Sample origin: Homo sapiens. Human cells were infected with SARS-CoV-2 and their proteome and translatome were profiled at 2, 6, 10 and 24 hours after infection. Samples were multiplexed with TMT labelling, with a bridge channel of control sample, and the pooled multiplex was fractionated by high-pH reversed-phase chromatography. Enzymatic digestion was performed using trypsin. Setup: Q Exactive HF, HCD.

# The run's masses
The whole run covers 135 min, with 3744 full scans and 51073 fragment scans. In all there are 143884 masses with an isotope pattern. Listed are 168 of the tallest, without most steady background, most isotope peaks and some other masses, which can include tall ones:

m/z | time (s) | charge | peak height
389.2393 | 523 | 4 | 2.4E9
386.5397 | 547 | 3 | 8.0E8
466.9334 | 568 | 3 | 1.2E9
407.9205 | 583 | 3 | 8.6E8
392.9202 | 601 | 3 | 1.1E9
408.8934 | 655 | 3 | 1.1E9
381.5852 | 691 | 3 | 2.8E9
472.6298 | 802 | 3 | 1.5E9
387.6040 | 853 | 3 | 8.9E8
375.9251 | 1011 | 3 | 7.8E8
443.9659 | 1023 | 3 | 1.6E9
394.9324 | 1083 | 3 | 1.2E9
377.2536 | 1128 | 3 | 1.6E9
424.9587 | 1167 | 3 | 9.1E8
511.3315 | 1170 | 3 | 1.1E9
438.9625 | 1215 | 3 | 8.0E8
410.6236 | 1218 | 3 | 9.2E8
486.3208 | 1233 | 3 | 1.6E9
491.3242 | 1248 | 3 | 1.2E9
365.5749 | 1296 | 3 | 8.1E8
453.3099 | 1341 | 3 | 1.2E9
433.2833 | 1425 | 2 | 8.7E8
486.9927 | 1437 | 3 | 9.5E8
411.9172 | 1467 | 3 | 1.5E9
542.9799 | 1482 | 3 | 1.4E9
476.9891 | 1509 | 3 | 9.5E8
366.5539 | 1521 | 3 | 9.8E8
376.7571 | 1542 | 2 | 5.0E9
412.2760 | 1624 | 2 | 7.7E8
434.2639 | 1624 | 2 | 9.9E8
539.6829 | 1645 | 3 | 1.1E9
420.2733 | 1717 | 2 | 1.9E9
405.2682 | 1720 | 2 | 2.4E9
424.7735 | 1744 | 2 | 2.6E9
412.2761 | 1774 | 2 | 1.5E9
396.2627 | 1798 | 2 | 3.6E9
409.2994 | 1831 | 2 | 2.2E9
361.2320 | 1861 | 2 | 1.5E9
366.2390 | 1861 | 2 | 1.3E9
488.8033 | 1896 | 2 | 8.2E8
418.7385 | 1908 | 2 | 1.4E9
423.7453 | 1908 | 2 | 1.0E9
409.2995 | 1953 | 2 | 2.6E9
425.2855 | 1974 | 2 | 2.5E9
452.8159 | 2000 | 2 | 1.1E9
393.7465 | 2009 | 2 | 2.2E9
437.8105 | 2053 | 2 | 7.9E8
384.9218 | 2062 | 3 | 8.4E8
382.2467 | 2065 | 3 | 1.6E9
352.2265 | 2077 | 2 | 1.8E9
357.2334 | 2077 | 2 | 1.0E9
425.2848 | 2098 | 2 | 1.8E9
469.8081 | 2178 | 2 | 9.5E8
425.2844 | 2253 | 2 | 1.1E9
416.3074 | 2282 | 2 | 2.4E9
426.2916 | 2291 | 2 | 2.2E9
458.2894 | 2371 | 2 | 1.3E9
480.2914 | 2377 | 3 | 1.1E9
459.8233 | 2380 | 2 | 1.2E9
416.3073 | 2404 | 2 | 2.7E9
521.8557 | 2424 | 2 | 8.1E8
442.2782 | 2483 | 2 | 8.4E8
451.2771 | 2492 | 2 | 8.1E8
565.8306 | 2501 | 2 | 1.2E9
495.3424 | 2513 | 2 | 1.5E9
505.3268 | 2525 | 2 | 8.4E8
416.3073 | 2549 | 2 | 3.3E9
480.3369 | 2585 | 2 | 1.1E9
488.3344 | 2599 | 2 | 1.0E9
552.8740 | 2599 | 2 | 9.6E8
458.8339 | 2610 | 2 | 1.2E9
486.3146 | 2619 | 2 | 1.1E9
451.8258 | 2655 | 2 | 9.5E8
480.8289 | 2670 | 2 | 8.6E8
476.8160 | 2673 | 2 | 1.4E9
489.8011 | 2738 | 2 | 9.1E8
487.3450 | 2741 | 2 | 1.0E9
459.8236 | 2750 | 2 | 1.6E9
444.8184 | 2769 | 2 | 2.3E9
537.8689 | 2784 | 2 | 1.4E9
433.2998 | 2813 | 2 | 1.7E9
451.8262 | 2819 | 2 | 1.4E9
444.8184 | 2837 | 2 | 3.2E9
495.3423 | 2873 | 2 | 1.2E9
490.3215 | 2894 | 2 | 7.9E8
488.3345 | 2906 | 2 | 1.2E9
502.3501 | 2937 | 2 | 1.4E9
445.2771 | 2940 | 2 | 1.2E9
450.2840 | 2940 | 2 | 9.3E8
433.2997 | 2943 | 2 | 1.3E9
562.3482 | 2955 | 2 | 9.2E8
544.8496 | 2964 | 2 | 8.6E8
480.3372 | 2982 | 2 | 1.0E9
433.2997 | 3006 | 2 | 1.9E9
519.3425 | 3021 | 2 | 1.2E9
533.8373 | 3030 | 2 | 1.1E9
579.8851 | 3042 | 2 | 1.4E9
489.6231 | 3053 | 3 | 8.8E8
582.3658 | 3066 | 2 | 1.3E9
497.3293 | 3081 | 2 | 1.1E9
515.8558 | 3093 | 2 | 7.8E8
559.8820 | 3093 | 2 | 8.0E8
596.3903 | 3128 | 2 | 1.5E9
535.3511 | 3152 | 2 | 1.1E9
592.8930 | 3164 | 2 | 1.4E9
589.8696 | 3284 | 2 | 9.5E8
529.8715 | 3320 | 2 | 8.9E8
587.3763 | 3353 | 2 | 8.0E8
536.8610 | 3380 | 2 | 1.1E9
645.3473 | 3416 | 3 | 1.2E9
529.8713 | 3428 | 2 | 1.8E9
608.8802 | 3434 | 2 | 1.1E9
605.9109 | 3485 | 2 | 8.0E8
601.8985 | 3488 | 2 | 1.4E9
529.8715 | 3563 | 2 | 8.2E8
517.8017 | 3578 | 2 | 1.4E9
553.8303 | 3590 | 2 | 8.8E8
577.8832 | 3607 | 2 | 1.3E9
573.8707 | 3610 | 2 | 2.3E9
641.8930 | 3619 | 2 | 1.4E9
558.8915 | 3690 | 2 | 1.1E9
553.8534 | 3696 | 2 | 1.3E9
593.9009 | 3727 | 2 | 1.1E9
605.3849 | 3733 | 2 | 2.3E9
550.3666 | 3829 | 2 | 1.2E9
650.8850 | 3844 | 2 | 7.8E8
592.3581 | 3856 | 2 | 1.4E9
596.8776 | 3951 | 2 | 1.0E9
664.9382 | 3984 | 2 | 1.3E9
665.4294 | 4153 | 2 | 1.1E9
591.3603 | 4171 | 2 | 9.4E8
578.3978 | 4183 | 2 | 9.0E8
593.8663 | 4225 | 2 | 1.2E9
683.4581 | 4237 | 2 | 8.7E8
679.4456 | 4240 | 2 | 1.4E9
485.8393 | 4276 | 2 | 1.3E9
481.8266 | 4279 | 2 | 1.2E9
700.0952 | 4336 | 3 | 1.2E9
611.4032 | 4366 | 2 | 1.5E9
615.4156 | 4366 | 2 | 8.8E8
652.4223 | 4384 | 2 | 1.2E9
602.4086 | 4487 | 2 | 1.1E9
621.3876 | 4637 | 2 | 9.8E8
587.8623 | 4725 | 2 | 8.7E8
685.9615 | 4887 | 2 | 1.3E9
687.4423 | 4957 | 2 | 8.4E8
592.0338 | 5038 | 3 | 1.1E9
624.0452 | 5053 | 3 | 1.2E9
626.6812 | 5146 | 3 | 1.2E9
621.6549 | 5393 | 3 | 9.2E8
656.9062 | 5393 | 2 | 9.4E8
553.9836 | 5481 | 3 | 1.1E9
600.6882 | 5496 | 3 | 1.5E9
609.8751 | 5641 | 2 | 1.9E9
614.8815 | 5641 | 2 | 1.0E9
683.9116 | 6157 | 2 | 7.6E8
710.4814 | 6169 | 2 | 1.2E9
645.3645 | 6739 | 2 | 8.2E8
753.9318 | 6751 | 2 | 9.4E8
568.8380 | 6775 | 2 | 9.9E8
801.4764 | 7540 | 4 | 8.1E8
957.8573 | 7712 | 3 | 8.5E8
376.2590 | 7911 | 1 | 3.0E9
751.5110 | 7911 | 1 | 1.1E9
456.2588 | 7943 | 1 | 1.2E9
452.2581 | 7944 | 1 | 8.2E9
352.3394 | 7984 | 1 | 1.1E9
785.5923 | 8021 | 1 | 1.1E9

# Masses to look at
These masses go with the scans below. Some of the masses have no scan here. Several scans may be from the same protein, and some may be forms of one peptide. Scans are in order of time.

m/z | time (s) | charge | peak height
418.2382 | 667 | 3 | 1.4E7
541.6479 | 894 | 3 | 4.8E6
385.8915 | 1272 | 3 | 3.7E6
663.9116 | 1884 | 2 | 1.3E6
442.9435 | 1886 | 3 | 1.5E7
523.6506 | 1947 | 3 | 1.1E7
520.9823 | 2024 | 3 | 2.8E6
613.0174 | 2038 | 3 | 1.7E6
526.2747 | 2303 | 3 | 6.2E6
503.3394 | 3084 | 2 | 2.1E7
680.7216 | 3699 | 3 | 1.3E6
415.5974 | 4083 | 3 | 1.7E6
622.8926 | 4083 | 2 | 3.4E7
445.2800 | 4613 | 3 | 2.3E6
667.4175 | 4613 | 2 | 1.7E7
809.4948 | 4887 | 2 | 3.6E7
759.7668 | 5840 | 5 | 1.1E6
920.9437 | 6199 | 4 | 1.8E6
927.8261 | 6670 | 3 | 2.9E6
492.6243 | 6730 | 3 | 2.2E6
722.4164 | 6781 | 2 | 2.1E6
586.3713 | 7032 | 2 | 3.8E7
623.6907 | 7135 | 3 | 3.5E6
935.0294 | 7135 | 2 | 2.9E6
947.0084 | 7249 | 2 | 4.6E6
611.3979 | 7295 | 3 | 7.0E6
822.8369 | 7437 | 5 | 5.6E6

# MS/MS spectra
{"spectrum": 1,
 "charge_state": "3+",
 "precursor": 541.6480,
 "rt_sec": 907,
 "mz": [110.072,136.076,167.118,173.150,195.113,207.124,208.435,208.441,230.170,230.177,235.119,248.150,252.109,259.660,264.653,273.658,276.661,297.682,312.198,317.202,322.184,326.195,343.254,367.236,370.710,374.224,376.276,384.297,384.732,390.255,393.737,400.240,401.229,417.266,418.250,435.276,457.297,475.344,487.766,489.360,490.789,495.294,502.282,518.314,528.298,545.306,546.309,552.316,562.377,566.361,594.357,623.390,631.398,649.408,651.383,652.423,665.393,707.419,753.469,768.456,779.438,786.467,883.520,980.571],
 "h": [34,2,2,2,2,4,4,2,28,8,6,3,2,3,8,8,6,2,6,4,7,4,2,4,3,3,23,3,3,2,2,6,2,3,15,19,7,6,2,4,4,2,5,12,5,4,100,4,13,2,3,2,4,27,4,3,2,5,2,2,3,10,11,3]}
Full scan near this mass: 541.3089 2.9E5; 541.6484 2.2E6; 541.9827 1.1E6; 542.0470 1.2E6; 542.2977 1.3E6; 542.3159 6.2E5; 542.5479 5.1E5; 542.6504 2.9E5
Ranked matches:
- (tmt)-STQPPPHSSVK(tmt)	0.99
Protein: Arf-GAP domain and FG repeat-containing protein 2 (AGFG2, O95081)
Explained peaks: 110.072 -> imm(H); 167.118 -> int(PP-CO); 195.113 -> int(PP); 207.124 -> int(PH-CO); 230.170 -> whole tag; 235.119 -> int(PH); 317.202 -> b1; 376.276 -> y1; 384.732 -> y5-H2O^2+; 390.255 -> a2; 393.737 -> y5^2+; 400.240 -> b2-H2O; 418.250 -> b2; 475.344 -> y2; 487.766 -> b7^2+; 490.789 -> y7^2+; 518.314 -> a3; 528.298 -> b3-H2O; 546.309 -> b3; 562.377 -> y3; 631.398 -> y4-H2O; 649.408 -> y4; 768.456 -> y5-H2O; 786.467 -> y5; 883.520 -> y6; 980.571 -> y7

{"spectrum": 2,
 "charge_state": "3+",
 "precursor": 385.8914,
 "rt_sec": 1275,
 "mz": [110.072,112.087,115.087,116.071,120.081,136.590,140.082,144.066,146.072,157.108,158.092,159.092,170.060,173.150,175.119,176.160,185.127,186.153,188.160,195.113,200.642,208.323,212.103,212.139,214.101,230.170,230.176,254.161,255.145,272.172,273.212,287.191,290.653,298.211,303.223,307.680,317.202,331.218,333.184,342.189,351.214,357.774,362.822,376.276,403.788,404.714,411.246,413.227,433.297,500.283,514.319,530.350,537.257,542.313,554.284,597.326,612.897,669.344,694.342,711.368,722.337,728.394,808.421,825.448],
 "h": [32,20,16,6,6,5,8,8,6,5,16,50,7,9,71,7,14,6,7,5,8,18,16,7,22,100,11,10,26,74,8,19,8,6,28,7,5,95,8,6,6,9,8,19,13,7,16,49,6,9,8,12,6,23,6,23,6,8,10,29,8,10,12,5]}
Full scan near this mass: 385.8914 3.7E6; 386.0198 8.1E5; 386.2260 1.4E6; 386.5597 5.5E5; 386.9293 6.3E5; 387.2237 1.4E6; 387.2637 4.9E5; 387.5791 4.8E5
Ranked matches:
- (tmt)-TPNWRPR	0.99
Protein: Solute carrier family 12 member 4 (SLC12A4, Q9UP95) (or a close relative)
Explained peaks: 112.087 -> imm(R-NH3); 136.590 -> y2^2+; 157.108 -> y1-H2O; 158.092 -> y1-NH3; 159.092 -> imm(W); 175.119 -> y1; 212.103 -> int(PN); 230.170 -> whole tag; 254.161 -> y2-H2O; 255.145 -> y2-NH3; 272.172 -> y2; 303.223 -> a1; 307.680 -> y4^2+; 331.218 -> b1; 404.714 -> y6-NH3^2+; 411.246 -> y3-NH3; 413.227 -> y6^2+; 514.319 -> a3; 542.313 -> b3; 554.284 -> int(PNWR); 597.326 -> y4-NH3; 711.368 -> b4-NH3; 728.394 -> b4; 808.421 -> y6-NH3; 825.448 -> y6

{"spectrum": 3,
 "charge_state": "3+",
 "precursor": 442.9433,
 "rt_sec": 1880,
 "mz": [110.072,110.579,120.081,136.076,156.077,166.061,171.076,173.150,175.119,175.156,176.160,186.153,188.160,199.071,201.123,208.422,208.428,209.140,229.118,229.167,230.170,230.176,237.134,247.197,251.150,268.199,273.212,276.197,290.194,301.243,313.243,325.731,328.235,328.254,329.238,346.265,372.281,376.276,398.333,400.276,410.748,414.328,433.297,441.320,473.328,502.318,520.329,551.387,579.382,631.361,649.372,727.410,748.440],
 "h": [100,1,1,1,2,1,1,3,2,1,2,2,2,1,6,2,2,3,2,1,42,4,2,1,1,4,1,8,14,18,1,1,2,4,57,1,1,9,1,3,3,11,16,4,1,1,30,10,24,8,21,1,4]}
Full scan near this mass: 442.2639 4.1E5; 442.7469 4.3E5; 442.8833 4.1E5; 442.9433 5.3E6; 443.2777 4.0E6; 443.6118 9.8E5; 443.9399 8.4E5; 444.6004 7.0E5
Ranked matches:
- (tmt)-VIHVESGK(tmt)	0.99
Protein: SWI/SNF-related matrix-associated actin-dependent regulator of chromatin subfamily A member 4 (SMARCA4, P51532)
Explained peaks: 110.072 -> imm(H); 201.123 -> int(VE-CO); 209.140 -> int(HV-CO); 229.118 -> int(VE); 230.170 -> whole tag; 237.134 -> int(HV); 251.150 -> int(IH); 290.194 -> b3^2+; 301.243 -> a1; 329.238 -> b1; 376.276 -> y1; 414.328 -> a2; 433.297 -> y2; 502.318 -> y3-H2O; 520.329 -> y3; 551.387 -> a3; 579.382 -> b3; 631.361 -> y4-H2O; 649.372 -> y4; 748.440 -> y5

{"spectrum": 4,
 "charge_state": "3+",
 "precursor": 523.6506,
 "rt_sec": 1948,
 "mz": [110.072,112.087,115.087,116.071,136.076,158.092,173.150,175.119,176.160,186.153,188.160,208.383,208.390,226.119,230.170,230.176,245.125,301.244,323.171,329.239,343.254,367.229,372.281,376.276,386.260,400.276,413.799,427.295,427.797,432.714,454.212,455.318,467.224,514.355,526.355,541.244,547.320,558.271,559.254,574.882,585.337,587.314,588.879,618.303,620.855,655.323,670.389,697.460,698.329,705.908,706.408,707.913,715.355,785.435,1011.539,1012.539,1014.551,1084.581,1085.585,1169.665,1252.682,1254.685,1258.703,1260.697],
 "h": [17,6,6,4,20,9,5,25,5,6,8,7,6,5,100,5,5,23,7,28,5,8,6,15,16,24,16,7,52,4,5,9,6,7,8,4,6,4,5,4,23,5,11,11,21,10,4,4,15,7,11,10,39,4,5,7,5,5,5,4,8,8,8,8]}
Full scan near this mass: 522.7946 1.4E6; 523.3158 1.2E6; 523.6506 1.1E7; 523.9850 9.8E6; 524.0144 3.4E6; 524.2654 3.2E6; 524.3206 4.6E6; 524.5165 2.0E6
Ranked matches:
- (tmt)-VAPK(tmt)PPQMSR	0.99
Protein: Stromal interaction molecule 1 (STIM1, Q13586)
Explained peaks: 112.087 -> imm(R-NH3); 158.092 -> y1-NH3; 175.119 -> y1; 230.170 -> whole tag; 245.125 -> y2-NH3; 301.244 -> a1; 323.171 -> int(PPQ); 329.239 -> b1; 372.281 -> a2; 400.276 -> b2; 427.797 -> b4^2+; 454.212 -> int(PPQM); 526.355 -> int(APK(tmt)); 541.244 -> int(PPQMS); 585.337 -> y8^2+; 588.879 -> b7^2+; 618.303 -> y5; 620.855 -> y9^2+; 698.329 -> y6-NH3; 715.355 -> y6; 1169.665 -> y8

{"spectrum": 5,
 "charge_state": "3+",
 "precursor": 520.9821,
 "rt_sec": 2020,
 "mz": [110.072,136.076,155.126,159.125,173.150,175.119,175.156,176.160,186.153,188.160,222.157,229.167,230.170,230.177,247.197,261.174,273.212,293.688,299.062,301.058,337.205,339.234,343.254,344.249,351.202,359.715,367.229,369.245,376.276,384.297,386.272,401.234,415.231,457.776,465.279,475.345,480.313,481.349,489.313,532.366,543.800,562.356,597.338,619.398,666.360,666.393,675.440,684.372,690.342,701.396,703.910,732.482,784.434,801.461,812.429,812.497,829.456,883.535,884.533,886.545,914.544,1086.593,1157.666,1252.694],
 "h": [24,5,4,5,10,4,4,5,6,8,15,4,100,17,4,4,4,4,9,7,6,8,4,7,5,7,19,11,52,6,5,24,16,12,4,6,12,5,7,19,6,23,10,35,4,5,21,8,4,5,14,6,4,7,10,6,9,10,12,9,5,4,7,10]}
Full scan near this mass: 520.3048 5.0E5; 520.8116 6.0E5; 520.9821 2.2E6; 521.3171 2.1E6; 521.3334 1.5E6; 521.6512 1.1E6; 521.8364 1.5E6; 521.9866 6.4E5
Ranked matches:
- (tmt)-RPMSQISGVK(tmt)	0.99
Protein: 3',5'-cyclic-AMP phosphodiesterase 4D (PDE4D, Q08499)
Explained peaks: 230.170 -> whole tag; 351.202 -> b4^2+; 376.276 -> y1; 386.272 -> b1; 415.231 -> b5^2+; 475.345 -> y2; 532.366 -> y3; 543.800 -> b8^2+; 597.338 -> b3-NH3; 619.398 -> y4; 684.372 -> b4-NH3; 701.396 -> b4; 732.482 -> y5; 801.461 -> a5; 812.429 -> b5-NH3; 829.456 -> b5; 1086.593 -> b8; 1157.666 -> y9-H2O

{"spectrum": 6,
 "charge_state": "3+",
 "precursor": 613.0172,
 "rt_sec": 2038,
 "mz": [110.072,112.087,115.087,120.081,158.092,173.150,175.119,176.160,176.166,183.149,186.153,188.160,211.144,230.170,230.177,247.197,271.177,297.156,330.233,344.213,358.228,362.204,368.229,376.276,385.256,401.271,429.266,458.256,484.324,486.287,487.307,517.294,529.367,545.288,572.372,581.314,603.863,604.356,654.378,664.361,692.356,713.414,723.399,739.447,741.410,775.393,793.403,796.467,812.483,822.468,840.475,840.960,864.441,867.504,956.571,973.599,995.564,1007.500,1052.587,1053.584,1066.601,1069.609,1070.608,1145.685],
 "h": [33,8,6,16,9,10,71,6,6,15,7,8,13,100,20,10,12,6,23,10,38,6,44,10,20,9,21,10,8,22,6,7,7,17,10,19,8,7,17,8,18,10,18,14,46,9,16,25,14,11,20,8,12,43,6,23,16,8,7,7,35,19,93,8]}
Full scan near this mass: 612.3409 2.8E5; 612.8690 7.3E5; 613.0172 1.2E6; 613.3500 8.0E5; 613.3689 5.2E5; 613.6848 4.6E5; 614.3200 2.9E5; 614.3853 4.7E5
Ranked matches:
- (tmt)-NNSFTAPSTVGK(tmt)R	0.99
Protein: Poly(A)-specific ribonuclease PARN (PARN, O95453)
Explained peaks: 112.087 -> imm(R-NH3); 120.081 -> imm(F); 158.092 -> y1-NH3; 175.119 -> y1; 230.170 -> whole tag; 344.213 -> b1; 458.256 -> b2; 487.307 -> y7^2+; 517.294 -> a3; 545.288 -> b3; 572.372 -> y3-NH3; 664.361 -> a4; 692.356 -> b4; 775.393 -> b5-H2O; 793.403 -> b5; 864.441 -> b6; 956.571 -> y7-NH3; 973.599 -> y7; 1145.685 -> y9

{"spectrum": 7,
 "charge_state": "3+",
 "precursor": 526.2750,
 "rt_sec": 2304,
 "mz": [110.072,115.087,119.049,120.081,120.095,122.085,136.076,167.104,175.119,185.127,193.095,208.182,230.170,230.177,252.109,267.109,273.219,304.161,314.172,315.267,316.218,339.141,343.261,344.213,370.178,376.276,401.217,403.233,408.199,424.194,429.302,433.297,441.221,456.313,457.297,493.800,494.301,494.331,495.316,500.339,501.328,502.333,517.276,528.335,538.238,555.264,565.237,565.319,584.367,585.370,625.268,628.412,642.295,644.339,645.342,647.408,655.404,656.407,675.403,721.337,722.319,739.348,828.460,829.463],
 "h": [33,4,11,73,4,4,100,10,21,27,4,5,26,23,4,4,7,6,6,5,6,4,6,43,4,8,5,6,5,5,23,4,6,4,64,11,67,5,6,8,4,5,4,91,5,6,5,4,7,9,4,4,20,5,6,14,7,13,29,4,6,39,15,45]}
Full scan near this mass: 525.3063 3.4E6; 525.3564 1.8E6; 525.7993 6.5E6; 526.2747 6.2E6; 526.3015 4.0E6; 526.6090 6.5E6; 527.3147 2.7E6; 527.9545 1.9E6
Ranked matches:
- (tmt)-NIAFYPSNHER	0.99
Protein: Solute carrier family 12 member 4 (SLC12A4, Q9UP95)
Explained peaks: 110.072 -> imm(H); 120.081 -> imm(F); 136.076 -> imm(Y); 175.119 -> y1; 185.127 -> int(IA); 230.170 -> whole tag; 252.109 -> int(NH); 267.109 -> int(HE); 304.161 -> y2; 316.218 -> a1; 339.141 -> int(SNH); 344.213 -> b1; 370.178 -> y6^2+; 424.194 -> y3-NH3; 429.302 -> a2; 441.221 -> y3; 457.297 -> b2; 500.339 -> a3; 528.335 -> b3; 538.238 -> y4-NH3; 555.264 -> y4; 565.237 -> int(PSNHE); 625.268 -> y5-NH3; 642.295 -> y5; 647.408 -> a4; 675.403 -> b4; 721.337 -> y6-H2O; 722.319 -> y6-NH3; 739.348 -> y6

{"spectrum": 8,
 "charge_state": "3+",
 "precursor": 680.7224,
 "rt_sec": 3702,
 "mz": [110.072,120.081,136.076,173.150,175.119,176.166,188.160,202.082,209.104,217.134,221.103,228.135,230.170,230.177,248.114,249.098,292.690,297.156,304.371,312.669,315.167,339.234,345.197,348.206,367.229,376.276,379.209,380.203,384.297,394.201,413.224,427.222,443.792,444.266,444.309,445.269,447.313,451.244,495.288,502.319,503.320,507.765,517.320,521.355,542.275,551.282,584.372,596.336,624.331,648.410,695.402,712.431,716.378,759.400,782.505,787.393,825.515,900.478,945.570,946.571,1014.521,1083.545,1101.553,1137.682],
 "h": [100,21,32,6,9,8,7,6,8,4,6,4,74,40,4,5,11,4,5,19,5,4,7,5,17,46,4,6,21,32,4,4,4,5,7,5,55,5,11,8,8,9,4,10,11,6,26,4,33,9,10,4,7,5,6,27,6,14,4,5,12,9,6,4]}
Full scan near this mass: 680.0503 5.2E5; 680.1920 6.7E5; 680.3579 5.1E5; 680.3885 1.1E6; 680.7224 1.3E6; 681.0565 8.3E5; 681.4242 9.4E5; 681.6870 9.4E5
Ranked matches:
- (tmt)-HQEYLNSILQHAK(tmt) picked at isotope +1	0.99
Protein: SWI/SNF-related matrix-associated actin-dependent regulator of chromatin subfamily A member 4 (SMARCA4, P51532) (or a close relative)
Explained peaks: 110.072 -> imm(H); 136.076 -> imm(Y); 202.082 -> int(NS); 209.104 -> int(HA); 228.135 -> int(LN); 230.170 -> whole tag; 292.690 -> y3^2+; 297.156 -> int(LNS-H2O); 312.669 -> b3^2+; 315.167 -> int(LNS); 339.234 -> a1; 348.206 -> y4-NH3^2+; 367.229 -> b1; 376.276 -> y1; 379.209 -> int(LQH); 394.201 -> b4^2+; 447.313 -> y2; 495.288 -> b2; 507.765 -> b6^2+; 542.275 -> b7-H2O^2+; 551.282 -> b7^2+; 584.372 -> y3; 596.336 -> a3; 624.331 -> b3; 695.402 -> y4-NH3; 712.431 -> y4; 759.400 -> a4; 787.393 -> b4; 825.515 -> y5; 900.478 -> b5; 1014.521 -> b6; 1083.545 -> b7-H2O; 1101.553 -> b7

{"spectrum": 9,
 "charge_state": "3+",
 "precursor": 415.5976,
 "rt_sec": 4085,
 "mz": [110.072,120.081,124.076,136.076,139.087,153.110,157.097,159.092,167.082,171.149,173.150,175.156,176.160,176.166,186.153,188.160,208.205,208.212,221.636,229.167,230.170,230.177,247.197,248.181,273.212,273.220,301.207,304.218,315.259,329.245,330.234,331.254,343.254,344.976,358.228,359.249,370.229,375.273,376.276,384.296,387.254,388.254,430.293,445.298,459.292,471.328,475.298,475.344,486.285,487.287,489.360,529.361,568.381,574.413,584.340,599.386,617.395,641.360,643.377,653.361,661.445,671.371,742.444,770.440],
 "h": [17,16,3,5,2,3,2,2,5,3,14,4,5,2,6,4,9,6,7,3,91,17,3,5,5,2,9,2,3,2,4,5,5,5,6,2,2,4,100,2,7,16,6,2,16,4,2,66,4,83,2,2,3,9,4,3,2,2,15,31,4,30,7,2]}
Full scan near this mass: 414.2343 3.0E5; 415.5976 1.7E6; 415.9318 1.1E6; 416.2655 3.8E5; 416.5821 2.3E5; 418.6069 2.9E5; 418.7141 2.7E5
Ranked matches:
- (tmt)-WAPSVVK(tmt)	0.98
Protein: SWI/SNF-related matrix-associated actin-dependent regulator of chromatin subfamily A member 4 (SMARCA4, P51532) (or a close relative)
Explained peaks: 159.092 -> imm(W); 230.170 -> whole tag; 359.249 -> y1-NH3; 376.276 -> y1; 388.254 -> a1; 459.292 -> a2; 475.344 -> y2; 487.287 -> b2; 574.413 -> y3; 584.340 -> b3; 643.377 -> a4; 653.361 -> b4-H2O; 661.445 -> y4; 671.371 -> b4; 742.444 -> a5; 770.440 -> b5

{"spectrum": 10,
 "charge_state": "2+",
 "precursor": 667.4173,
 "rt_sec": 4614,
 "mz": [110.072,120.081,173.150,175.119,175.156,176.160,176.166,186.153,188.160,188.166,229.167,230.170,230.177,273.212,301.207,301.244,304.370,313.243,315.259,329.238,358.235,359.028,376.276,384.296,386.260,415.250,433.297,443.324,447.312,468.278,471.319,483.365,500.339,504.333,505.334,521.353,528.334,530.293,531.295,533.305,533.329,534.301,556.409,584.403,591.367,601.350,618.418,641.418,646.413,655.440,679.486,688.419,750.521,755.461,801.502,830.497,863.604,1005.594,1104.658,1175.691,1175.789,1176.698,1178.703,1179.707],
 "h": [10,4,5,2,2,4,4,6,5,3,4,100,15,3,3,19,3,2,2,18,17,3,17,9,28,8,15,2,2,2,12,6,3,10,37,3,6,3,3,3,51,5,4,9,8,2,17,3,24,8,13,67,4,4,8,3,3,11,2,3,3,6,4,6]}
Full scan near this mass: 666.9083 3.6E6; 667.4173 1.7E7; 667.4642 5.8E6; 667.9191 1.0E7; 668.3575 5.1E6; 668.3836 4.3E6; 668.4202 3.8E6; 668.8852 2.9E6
Ranked matches:
- (tmt)-VGFLPSAGK(tmt)	0.99
Protein: Acylamino-acid-releasing enzyme (APEH, P13798)
Explained peaks: 120.081 -> imm(F); 230.170 -> whole tag; 301.244 -> a1; 329.238 -> b1; 376.276 -> y1; 386.260 -> b2; 433.297 -> y2; 504.333 -> y3; 505.334 -> a3; 533.329 -> b3; 591.367 -> y4; 618.418 -> a4; 646.413 -> b4; 688.419 -> y5; 801.502 -> y6; 830.497 -> b6; 1005.594 -> y8

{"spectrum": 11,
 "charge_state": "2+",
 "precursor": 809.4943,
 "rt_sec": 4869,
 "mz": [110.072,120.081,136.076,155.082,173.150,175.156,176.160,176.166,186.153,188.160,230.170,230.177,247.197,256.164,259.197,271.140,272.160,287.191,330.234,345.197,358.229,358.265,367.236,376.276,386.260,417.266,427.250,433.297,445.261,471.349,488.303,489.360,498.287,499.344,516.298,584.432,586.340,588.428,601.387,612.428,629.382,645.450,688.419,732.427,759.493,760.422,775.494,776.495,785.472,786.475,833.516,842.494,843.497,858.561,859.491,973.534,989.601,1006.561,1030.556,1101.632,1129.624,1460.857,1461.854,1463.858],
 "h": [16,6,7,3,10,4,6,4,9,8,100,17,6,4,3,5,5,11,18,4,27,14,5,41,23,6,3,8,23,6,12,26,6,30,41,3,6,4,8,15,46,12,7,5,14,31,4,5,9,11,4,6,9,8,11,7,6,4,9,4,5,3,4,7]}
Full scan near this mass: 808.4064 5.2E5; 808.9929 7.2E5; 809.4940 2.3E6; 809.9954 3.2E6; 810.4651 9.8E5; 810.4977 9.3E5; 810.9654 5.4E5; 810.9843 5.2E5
Ranked matches:
- (tmt)-QSALMVNGVLK(tmt)	0.99
Protein: SWI/SNF-related matrix-associated actin-dependent regulator of chromatin subfamily A member 4 (SMARCA4, P51532)
Explained peaks: 230.170 -> whole tag; 271.140 -> int(VNG); 272.160 -> int(SAL); 330.234 -> a1; 358.229 -> b1; 358.265 -> y1-H2O; 376.276 -> y1; 417.266 -> a2; 427.250 -> b2-H2O; 445.261 -> b2; 471.349 -> y2-H2O; 488.303 -> a3; 489.360 -> y2; 498.287 -> b3-H2O; 516.298 -> b3; 588.428 -> y3; 601.387 -> a4; 629.382 -> b4; 645.450 -> y4; 732.427 -> a5; 759.493 -> y5; 760.422 -> b5; 858.561 -> y6; 859.491 -> b6; 973.534 -> b7; 989.601 -> y7; 1030.556 -> b8; 1101.632 -> a9; 1129.624 -> b9

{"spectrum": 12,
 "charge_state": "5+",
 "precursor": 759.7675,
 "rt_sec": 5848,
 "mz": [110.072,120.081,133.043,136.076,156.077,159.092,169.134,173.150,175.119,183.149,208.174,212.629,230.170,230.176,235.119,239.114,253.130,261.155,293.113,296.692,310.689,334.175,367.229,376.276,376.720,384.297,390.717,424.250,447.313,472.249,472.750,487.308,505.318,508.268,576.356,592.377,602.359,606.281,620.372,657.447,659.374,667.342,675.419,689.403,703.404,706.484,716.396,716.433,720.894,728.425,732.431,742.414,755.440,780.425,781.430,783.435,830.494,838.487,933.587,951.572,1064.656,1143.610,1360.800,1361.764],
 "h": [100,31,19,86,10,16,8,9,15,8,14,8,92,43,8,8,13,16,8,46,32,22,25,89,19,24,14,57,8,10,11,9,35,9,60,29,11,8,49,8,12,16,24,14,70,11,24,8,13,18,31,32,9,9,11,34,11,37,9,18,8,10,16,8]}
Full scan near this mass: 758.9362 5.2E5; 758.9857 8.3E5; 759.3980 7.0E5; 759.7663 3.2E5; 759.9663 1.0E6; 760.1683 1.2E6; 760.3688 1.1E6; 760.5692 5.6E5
Ranked matches:
- (tmt)-HGPVYEDDC(cam)FGC(cam)LSWSHSETHLLYVAEK(tmt)	0.90
Protein: Acylamino-acid-releasing enzyme (APEH, P13798)
Explained peaks: 110.072 -> imm(H); 120.081 -> imm(F); 133.043 -> imm(C(cam)); 136.076 -> imm(Y); 159.092 -> imm(W); 212.629 -> b2^2+; 230.170 -> whole tag; 239.114 -> int(TH); 261.155 -> b3^2+; 293.113 -> int(YE); 310.689 -> b4^2+; 334.175 -> int(YVA); 367.229 -> b1; 376.276 -> y1; 424.250 -> b2; 487.308 -> y2-H2O; 505.318 -> y2; 576.356 -> y3; 592.377 -> a4; 602.359 -> b4-H2O; 620.372 -> b4; 675.419 -> y4; 755.440 -> a5; 783.435 -> b5; 838.487 -> y5; 951.572 -> y6; 1064.656 -> y7

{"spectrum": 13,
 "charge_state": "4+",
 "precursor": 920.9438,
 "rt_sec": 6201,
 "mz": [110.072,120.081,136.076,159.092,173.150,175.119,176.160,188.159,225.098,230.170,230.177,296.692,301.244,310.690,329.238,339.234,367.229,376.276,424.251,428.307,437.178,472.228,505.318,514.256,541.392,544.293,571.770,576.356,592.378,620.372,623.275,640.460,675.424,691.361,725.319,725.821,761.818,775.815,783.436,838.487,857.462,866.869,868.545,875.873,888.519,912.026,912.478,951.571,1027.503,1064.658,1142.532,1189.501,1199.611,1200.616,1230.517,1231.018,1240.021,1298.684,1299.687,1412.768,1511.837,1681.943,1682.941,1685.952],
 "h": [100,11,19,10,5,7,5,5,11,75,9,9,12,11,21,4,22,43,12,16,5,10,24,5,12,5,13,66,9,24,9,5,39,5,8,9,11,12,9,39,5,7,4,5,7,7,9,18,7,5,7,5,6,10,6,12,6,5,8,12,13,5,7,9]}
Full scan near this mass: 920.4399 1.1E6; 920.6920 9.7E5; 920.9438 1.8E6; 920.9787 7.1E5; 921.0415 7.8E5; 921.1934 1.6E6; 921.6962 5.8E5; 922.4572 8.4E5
Relative to scan 12, the neutral mass is about 114.06 Da lighter. Shared peaks include scan 12's b5, y1, y2, y3, y4, y5, y6 and y7.
Ranked matches:
- (tmt)-HGPVYEDDCFGCLSWSHSETHLLYVAEK(tmt)	0.99
Protein: Acylamino-acid-releasing enzyme (APEH, P13798)
Explained peaks: 110.072 -> imm(H); 120.081 -> imm(F); 136.076 -> imm(Y); 159.092 -> imm(W); 225.098 -> int(SH); 230.170 -> whole tag; 310.690 -> b4^2+; 339.234 -> a1; 367.229 -> b1; 376.276 -> y1; 424.251 -> b2; 505.318 -> y2; 514.256 -> b7^2+; 571.770 -> b8^2+; 576.356 -> y3; 592.378 -> a4; 620.372 -> b4; 623.275 -> b9^2+; 675.424 -> y4; 725.319 -> b11^2+; 725.821 -> b11^2+ M+1; 783.436 -> b5; 838.487 -> y5; 912.478 -> b6; 951.571 -> y6; 1027.503 -> b7; 1064.658 -> y7; 1142.532 -> b8

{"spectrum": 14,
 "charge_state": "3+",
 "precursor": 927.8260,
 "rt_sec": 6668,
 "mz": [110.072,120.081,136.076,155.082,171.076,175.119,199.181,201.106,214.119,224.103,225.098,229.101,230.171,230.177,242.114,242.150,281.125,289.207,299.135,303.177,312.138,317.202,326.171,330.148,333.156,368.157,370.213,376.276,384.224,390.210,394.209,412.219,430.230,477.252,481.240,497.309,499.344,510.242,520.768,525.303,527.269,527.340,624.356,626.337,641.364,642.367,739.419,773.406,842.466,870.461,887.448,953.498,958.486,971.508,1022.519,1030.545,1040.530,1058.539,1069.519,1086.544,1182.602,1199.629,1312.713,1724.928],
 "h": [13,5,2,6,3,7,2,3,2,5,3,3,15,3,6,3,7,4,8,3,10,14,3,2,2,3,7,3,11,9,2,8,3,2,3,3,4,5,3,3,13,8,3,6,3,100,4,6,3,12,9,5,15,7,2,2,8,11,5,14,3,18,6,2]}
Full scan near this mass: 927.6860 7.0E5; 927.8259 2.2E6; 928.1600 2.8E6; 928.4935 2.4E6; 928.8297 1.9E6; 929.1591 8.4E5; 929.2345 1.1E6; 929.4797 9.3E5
Ranked matches:
- (tmt)-SPLDPMTSPGSGLILQANFVHSQR	0.99
Protein: 3',5'-cyclic-AMP phosphodiesterase 4D (PDE4D, Q08499)
Explained peaks: 110.072 -> imm(H); 120.081 -> imm(F); 155.082 -> int(PG); 175.119 -> y1; 201.106 -> int(PM-CO); 224.103 -> int(SPG-H2O); 225.098 -> int(HS); 229.101 -> int(PM); 230.171 -> whole tag; 242.114 -> int(SPG); 242.150 -> int(LQ); 289.207 -> a1; 299.135 -> int(PGSG); 303.177 -> y2; 312.138 -> int(PMT-H2O); 317.202 -> b1; 326.171 -> int(PLD); 330.148 -> int(PMT); 333.156 -> int(ANF); 390.210 -> y3; 412.219 -> int(PGSGL); 499.344 -> a3; 510.242 -> y4-NH3; 525.303 -> int(PGSGLI); 527.269 -> y4; 527.340 -> b3; 624.356 -> b4-H2O; 626.337 -> y5; 642.367 -> b4; 739.419 -> b5; 773.406 -> y6; 842.466 -> a6; 870.461 -> b6; 887.448 -> y7; 953.498 -> b7-H2O; 958.486 -> y8; 971.508 -> b7; 1030.545 -> a8; 1040.530 -> b8-H2O; 1058.539 -> b8; 1069.519 -> y9-NH3; 1086.544 -> y9; 1182.602 -> y10-NH3; 1199.629 -> y10; 1312.713 -> y11

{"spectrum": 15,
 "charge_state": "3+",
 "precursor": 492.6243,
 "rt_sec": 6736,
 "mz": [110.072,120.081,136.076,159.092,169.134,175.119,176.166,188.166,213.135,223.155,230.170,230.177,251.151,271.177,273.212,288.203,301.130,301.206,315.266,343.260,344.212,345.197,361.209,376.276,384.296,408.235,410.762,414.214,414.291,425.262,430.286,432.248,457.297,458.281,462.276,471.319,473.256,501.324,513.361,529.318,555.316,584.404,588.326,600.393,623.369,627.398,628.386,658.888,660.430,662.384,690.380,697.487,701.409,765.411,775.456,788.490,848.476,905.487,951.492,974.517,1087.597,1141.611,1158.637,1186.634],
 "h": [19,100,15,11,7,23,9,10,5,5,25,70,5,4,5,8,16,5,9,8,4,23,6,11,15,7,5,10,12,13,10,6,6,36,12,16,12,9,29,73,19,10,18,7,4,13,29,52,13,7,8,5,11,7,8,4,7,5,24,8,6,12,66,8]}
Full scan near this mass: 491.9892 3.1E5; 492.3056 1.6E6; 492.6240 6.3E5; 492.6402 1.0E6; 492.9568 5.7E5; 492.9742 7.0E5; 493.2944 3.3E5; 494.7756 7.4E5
Ranked matches:
- (tmt)-DLAVFLYHLR	0.99
Protein: Solute carrier family 12 member 4 (SLC12A4, Q9UP95)
Explained peaks: 110.072 -> imm(H); 120.081 -> imm(F); 136.076 -> imm(Y); 175.119 -> y1; 213.135 -> y3^2+; 223.155 -> int(HL-CO); 230.170 -> whole tag; 251.151 -> int(HL); 271.177 -> y2-NH3; 288.203 -> y2; 301.130 -> int(YH); 345.197 -> b1; 408.235 -> y3-NH3; 414.214 -> int(LYH); 425.262 -> y3; 430.286 -> a2; 458.281 -> b2; 501.324 -> a3; 529.318 -> b3; 588.326 -> y4; 600.393 -> a4; 628.386 -> b4; 701.409 -> y5; 775.456 -> b5; 848.476 -> y6

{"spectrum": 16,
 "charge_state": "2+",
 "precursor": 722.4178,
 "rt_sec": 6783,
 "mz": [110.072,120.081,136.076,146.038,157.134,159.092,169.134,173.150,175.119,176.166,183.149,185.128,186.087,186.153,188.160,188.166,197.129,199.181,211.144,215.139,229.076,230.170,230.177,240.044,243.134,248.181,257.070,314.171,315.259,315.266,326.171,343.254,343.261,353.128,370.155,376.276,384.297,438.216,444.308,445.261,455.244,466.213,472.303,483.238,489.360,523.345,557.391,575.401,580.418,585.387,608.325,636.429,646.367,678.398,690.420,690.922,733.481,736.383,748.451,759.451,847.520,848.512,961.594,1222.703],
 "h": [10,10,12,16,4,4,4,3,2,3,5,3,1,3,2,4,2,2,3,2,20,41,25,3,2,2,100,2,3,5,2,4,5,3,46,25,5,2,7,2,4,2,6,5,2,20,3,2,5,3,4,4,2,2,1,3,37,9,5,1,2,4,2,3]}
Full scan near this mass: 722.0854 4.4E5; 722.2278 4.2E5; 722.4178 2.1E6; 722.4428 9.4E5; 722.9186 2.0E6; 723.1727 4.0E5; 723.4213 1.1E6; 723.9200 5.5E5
Ranked matches: no peptide assigned

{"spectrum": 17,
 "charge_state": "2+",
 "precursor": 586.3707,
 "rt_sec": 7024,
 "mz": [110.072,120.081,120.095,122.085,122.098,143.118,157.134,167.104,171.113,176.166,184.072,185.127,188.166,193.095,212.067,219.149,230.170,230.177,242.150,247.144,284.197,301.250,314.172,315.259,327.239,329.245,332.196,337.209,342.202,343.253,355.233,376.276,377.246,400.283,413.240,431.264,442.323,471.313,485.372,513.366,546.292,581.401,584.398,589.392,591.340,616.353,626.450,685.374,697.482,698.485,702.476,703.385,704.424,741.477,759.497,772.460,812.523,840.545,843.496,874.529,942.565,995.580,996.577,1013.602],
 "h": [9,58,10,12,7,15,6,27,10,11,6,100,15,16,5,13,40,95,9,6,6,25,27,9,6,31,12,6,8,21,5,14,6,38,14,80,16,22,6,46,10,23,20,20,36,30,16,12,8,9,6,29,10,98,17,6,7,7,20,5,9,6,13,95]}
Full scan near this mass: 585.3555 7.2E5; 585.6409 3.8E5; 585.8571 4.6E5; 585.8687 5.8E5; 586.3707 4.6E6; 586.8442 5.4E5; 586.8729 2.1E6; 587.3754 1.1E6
Ranked matches: no peptide assigned

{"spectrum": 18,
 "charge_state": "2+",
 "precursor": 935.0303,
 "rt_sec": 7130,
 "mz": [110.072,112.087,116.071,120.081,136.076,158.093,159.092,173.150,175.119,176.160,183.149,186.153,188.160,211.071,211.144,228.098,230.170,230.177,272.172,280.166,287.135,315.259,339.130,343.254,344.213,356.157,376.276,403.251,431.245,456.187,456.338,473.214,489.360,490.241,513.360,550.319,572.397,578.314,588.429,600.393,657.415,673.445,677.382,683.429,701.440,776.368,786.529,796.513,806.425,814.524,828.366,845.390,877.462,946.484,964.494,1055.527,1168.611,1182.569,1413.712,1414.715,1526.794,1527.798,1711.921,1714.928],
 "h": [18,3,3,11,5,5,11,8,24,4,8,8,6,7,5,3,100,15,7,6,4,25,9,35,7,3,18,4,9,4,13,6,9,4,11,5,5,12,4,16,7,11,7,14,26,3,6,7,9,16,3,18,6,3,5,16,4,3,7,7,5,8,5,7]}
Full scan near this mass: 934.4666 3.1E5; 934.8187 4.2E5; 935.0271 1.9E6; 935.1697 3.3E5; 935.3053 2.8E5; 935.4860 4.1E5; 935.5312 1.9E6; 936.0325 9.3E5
Ranked matches:
- (tmt)-NSFVEASMSVVLK(tmt)	0.99
Protein: All-trans-retinol 13,14-reductase (RETSAT, Q6NUM9)
Explained peaks: 120.081 -> imm(F); 230.170 -> whole tag; 344.213 -> b1; 376.276 -> y1; 403.251 -> a2; 431.245 -> b2; 489.360 -> y2; 550.319 -> a3; 578.314 -> b3; 588.429 -> y3; 677.382 -> b4; 806.425 -> b5; 877.462 -> b6; 946.484 -> b7-H2O; 964.494 -> b7; 1182.569 -> b9

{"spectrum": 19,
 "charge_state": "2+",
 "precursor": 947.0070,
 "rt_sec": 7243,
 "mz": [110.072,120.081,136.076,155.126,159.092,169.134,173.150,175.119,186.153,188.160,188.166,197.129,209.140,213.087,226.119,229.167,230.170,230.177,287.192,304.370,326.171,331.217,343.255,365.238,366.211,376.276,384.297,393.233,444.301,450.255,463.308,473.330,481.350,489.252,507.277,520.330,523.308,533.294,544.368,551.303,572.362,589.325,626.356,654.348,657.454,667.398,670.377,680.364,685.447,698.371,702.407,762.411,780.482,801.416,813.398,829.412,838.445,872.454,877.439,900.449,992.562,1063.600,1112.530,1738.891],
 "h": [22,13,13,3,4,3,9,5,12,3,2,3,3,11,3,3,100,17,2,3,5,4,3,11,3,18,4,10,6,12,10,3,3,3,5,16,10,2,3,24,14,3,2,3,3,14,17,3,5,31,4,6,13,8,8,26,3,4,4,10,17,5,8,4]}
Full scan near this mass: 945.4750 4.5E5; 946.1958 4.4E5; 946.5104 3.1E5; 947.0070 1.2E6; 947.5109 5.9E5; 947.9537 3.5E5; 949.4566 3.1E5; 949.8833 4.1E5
Ranked matches: not identified

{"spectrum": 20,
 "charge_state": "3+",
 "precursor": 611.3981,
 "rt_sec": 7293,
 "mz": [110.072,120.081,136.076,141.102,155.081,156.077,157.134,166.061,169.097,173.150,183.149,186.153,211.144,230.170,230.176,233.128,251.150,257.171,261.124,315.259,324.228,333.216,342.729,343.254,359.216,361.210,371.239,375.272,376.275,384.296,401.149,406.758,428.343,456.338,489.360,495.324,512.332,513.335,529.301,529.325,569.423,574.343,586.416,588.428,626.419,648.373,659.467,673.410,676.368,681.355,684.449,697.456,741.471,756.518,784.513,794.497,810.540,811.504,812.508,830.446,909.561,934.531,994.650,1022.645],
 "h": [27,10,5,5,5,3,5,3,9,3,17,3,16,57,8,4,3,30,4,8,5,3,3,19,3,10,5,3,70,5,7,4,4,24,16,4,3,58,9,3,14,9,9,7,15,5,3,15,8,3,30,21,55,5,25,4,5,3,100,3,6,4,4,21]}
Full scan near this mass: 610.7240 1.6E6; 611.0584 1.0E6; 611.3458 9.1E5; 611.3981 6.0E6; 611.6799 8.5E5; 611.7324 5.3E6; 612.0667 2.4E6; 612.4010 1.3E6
Ranked matches:
- (tmt)-LLLDGAPLIAIHK(tmt)	0.99
Protein: Haloacid dehalogenase-like hydrolase domain-containing protein 2 (HDHD2, Q9H0R4)
Explained peaks: 110.072 -> imm(H); 141.102 -> int(AP-CO); 169.097 -> int(AP); 183.149 -> int(PL-CO); 211.144 -> int(PL); 230.170 -> whole tag; 251.150 -> int(IH); 257.171 -> y2^2+; 315.259 -> a1; 324.228 -> int(PLI); 343.254 -> b1; 376.275 -> y1; 428.343 -> a2; 456.338 -> b2; 495.324 -> y2-H2O; 513.335 -> y2; 569.423 -> b3; 626.419 -> y3; 684.449 -> b4; 697.456 -> y4; 741.471 -> b5; 784.513 -> a6; 794.497 -> b6-H2O; 810.540 -> y5; 812.508 -> b6; 909.561 -> b7; 994.650 -> a8; 1022.645 -> b8

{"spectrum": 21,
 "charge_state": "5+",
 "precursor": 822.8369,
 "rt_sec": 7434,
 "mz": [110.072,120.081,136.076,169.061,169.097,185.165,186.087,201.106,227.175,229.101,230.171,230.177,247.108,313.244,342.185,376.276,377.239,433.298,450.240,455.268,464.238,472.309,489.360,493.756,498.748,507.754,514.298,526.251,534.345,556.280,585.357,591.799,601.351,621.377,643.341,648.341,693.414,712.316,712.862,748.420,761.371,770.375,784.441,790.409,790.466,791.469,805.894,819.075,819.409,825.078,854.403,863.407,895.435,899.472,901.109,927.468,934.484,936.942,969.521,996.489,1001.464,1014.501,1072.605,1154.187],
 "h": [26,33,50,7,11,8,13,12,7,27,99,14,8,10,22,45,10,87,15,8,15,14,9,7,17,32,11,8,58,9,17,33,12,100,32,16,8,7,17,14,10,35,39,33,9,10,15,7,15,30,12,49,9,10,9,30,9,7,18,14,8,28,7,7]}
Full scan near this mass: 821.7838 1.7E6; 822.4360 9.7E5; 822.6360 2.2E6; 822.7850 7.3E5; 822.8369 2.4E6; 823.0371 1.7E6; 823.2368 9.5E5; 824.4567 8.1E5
Ranked matches: not identified

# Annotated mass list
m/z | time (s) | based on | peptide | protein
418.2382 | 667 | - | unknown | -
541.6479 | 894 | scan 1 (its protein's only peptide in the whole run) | (tmt)-STQPPPHSSVK(tmt) | AGFG2 (rests on one peptide)
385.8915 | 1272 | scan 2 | (tmt)-TPNWRPR | SLC12A4 (or a close relative)
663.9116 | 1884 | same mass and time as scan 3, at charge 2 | (tmt)-VIHVESGK(tmt) | SMARCA4
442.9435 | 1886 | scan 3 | (tmt)-VIHVESGK(tmt) | SMARCA4
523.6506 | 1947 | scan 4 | (tmt)-VAPK(tmt)PPQMSR | STIM1
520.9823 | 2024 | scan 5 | (tmt)-RPMSQISGVK(tmt) | PDE4D
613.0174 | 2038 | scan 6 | (tmt)-NNSFTAPSTVGK(tmt)R | PARN
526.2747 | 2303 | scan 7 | (tmt)-NIAFYPSNHER | SLC12A4
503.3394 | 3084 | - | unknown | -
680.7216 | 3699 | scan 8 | (tmt)-HQEYLNSILQHAK(tmt) picked at isotope +1 | SMARCA4 (or a close relative)
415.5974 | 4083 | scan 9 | (tmt)-WAPSVVK(tmt) | SMARCA4 (or a close relative)
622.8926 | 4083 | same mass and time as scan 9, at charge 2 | (tmt)-WAPSVVK(tmt) | SMARCA4 (or a close relative)
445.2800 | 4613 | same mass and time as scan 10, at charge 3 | (tmt)-VGFLPSAGK(tmt) | APEH
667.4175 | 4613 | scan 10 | (tmt)-VGFLPSAGK(tmt) | APEH
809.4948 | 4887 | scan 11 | (tmt)-QSALMVNGVLK(tmt) | SMARCA4
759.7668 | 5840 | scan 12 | (tmt)-HGPVYEDDC(cam)FGC(cam)LSWSHSETHLLYVAEK(tmt) | APEH
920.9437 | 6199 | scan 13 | (tmt)-HGPVYEDDCFGCLSWSHSETHLLYVAEK(tmt) | APEH
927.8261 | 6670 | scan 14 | (tmt)-SPLDPMTSPGSGLILQANFVHSQR | PDE4D
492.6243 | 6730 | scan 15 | (tmt)-DLAVFLYHLR | SLC12A4
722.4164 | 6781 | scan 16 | unknown | -
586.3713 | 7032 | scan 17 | unknown | -
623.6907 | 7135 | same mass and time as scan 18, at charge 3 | (tmt)-NSFVEASMSVVLK(tmt) | RETSAT
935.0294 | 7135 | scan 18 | (tmt)-NSFVEASMSVVLK(tmt) | RETSAT
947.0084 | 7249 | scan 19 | unknown | -
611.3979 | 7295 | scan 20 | (tmt)-LLLDGAPLIAIHK(tmt) | HDHD2
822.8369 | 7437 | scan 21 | unknown | -

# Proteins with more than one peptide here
- Scans 2, 7 and 15: 3 peptides of Solute carrier family 12 member 4 (SLC12A4, Q9UP95). These scans cover residues 604-610, 830-840 and 894-903 of its 1085 residues. 1 of the peptides could also come from a close relative.
- Scans 3, 8, 9 and 11: 4 peptides of SWI/SNF-related matrix-associated actin-dependent regulator of chromatin subfamily A member 4 (SMARCA4, P51532). These scans cover residues 472-484, 619-626, 745-755 and 825-831 of its 1647 residues. 2 of the peptides could also come from a close relative.
- Scans 5 and 14: 2 peptides of 3',5'-cyclic-AMP phosphodiesterase 4D (PDE4D, Q08499). These scans cover residues 164-187 and 359-368 of its 809 residues.
- Scans 10, 12 and 13: 2 peptides of Acylamino-acid-releasing enzyme (APEH, P13798). These scans cover residues 141-168 and 435-443 of its 732 residues.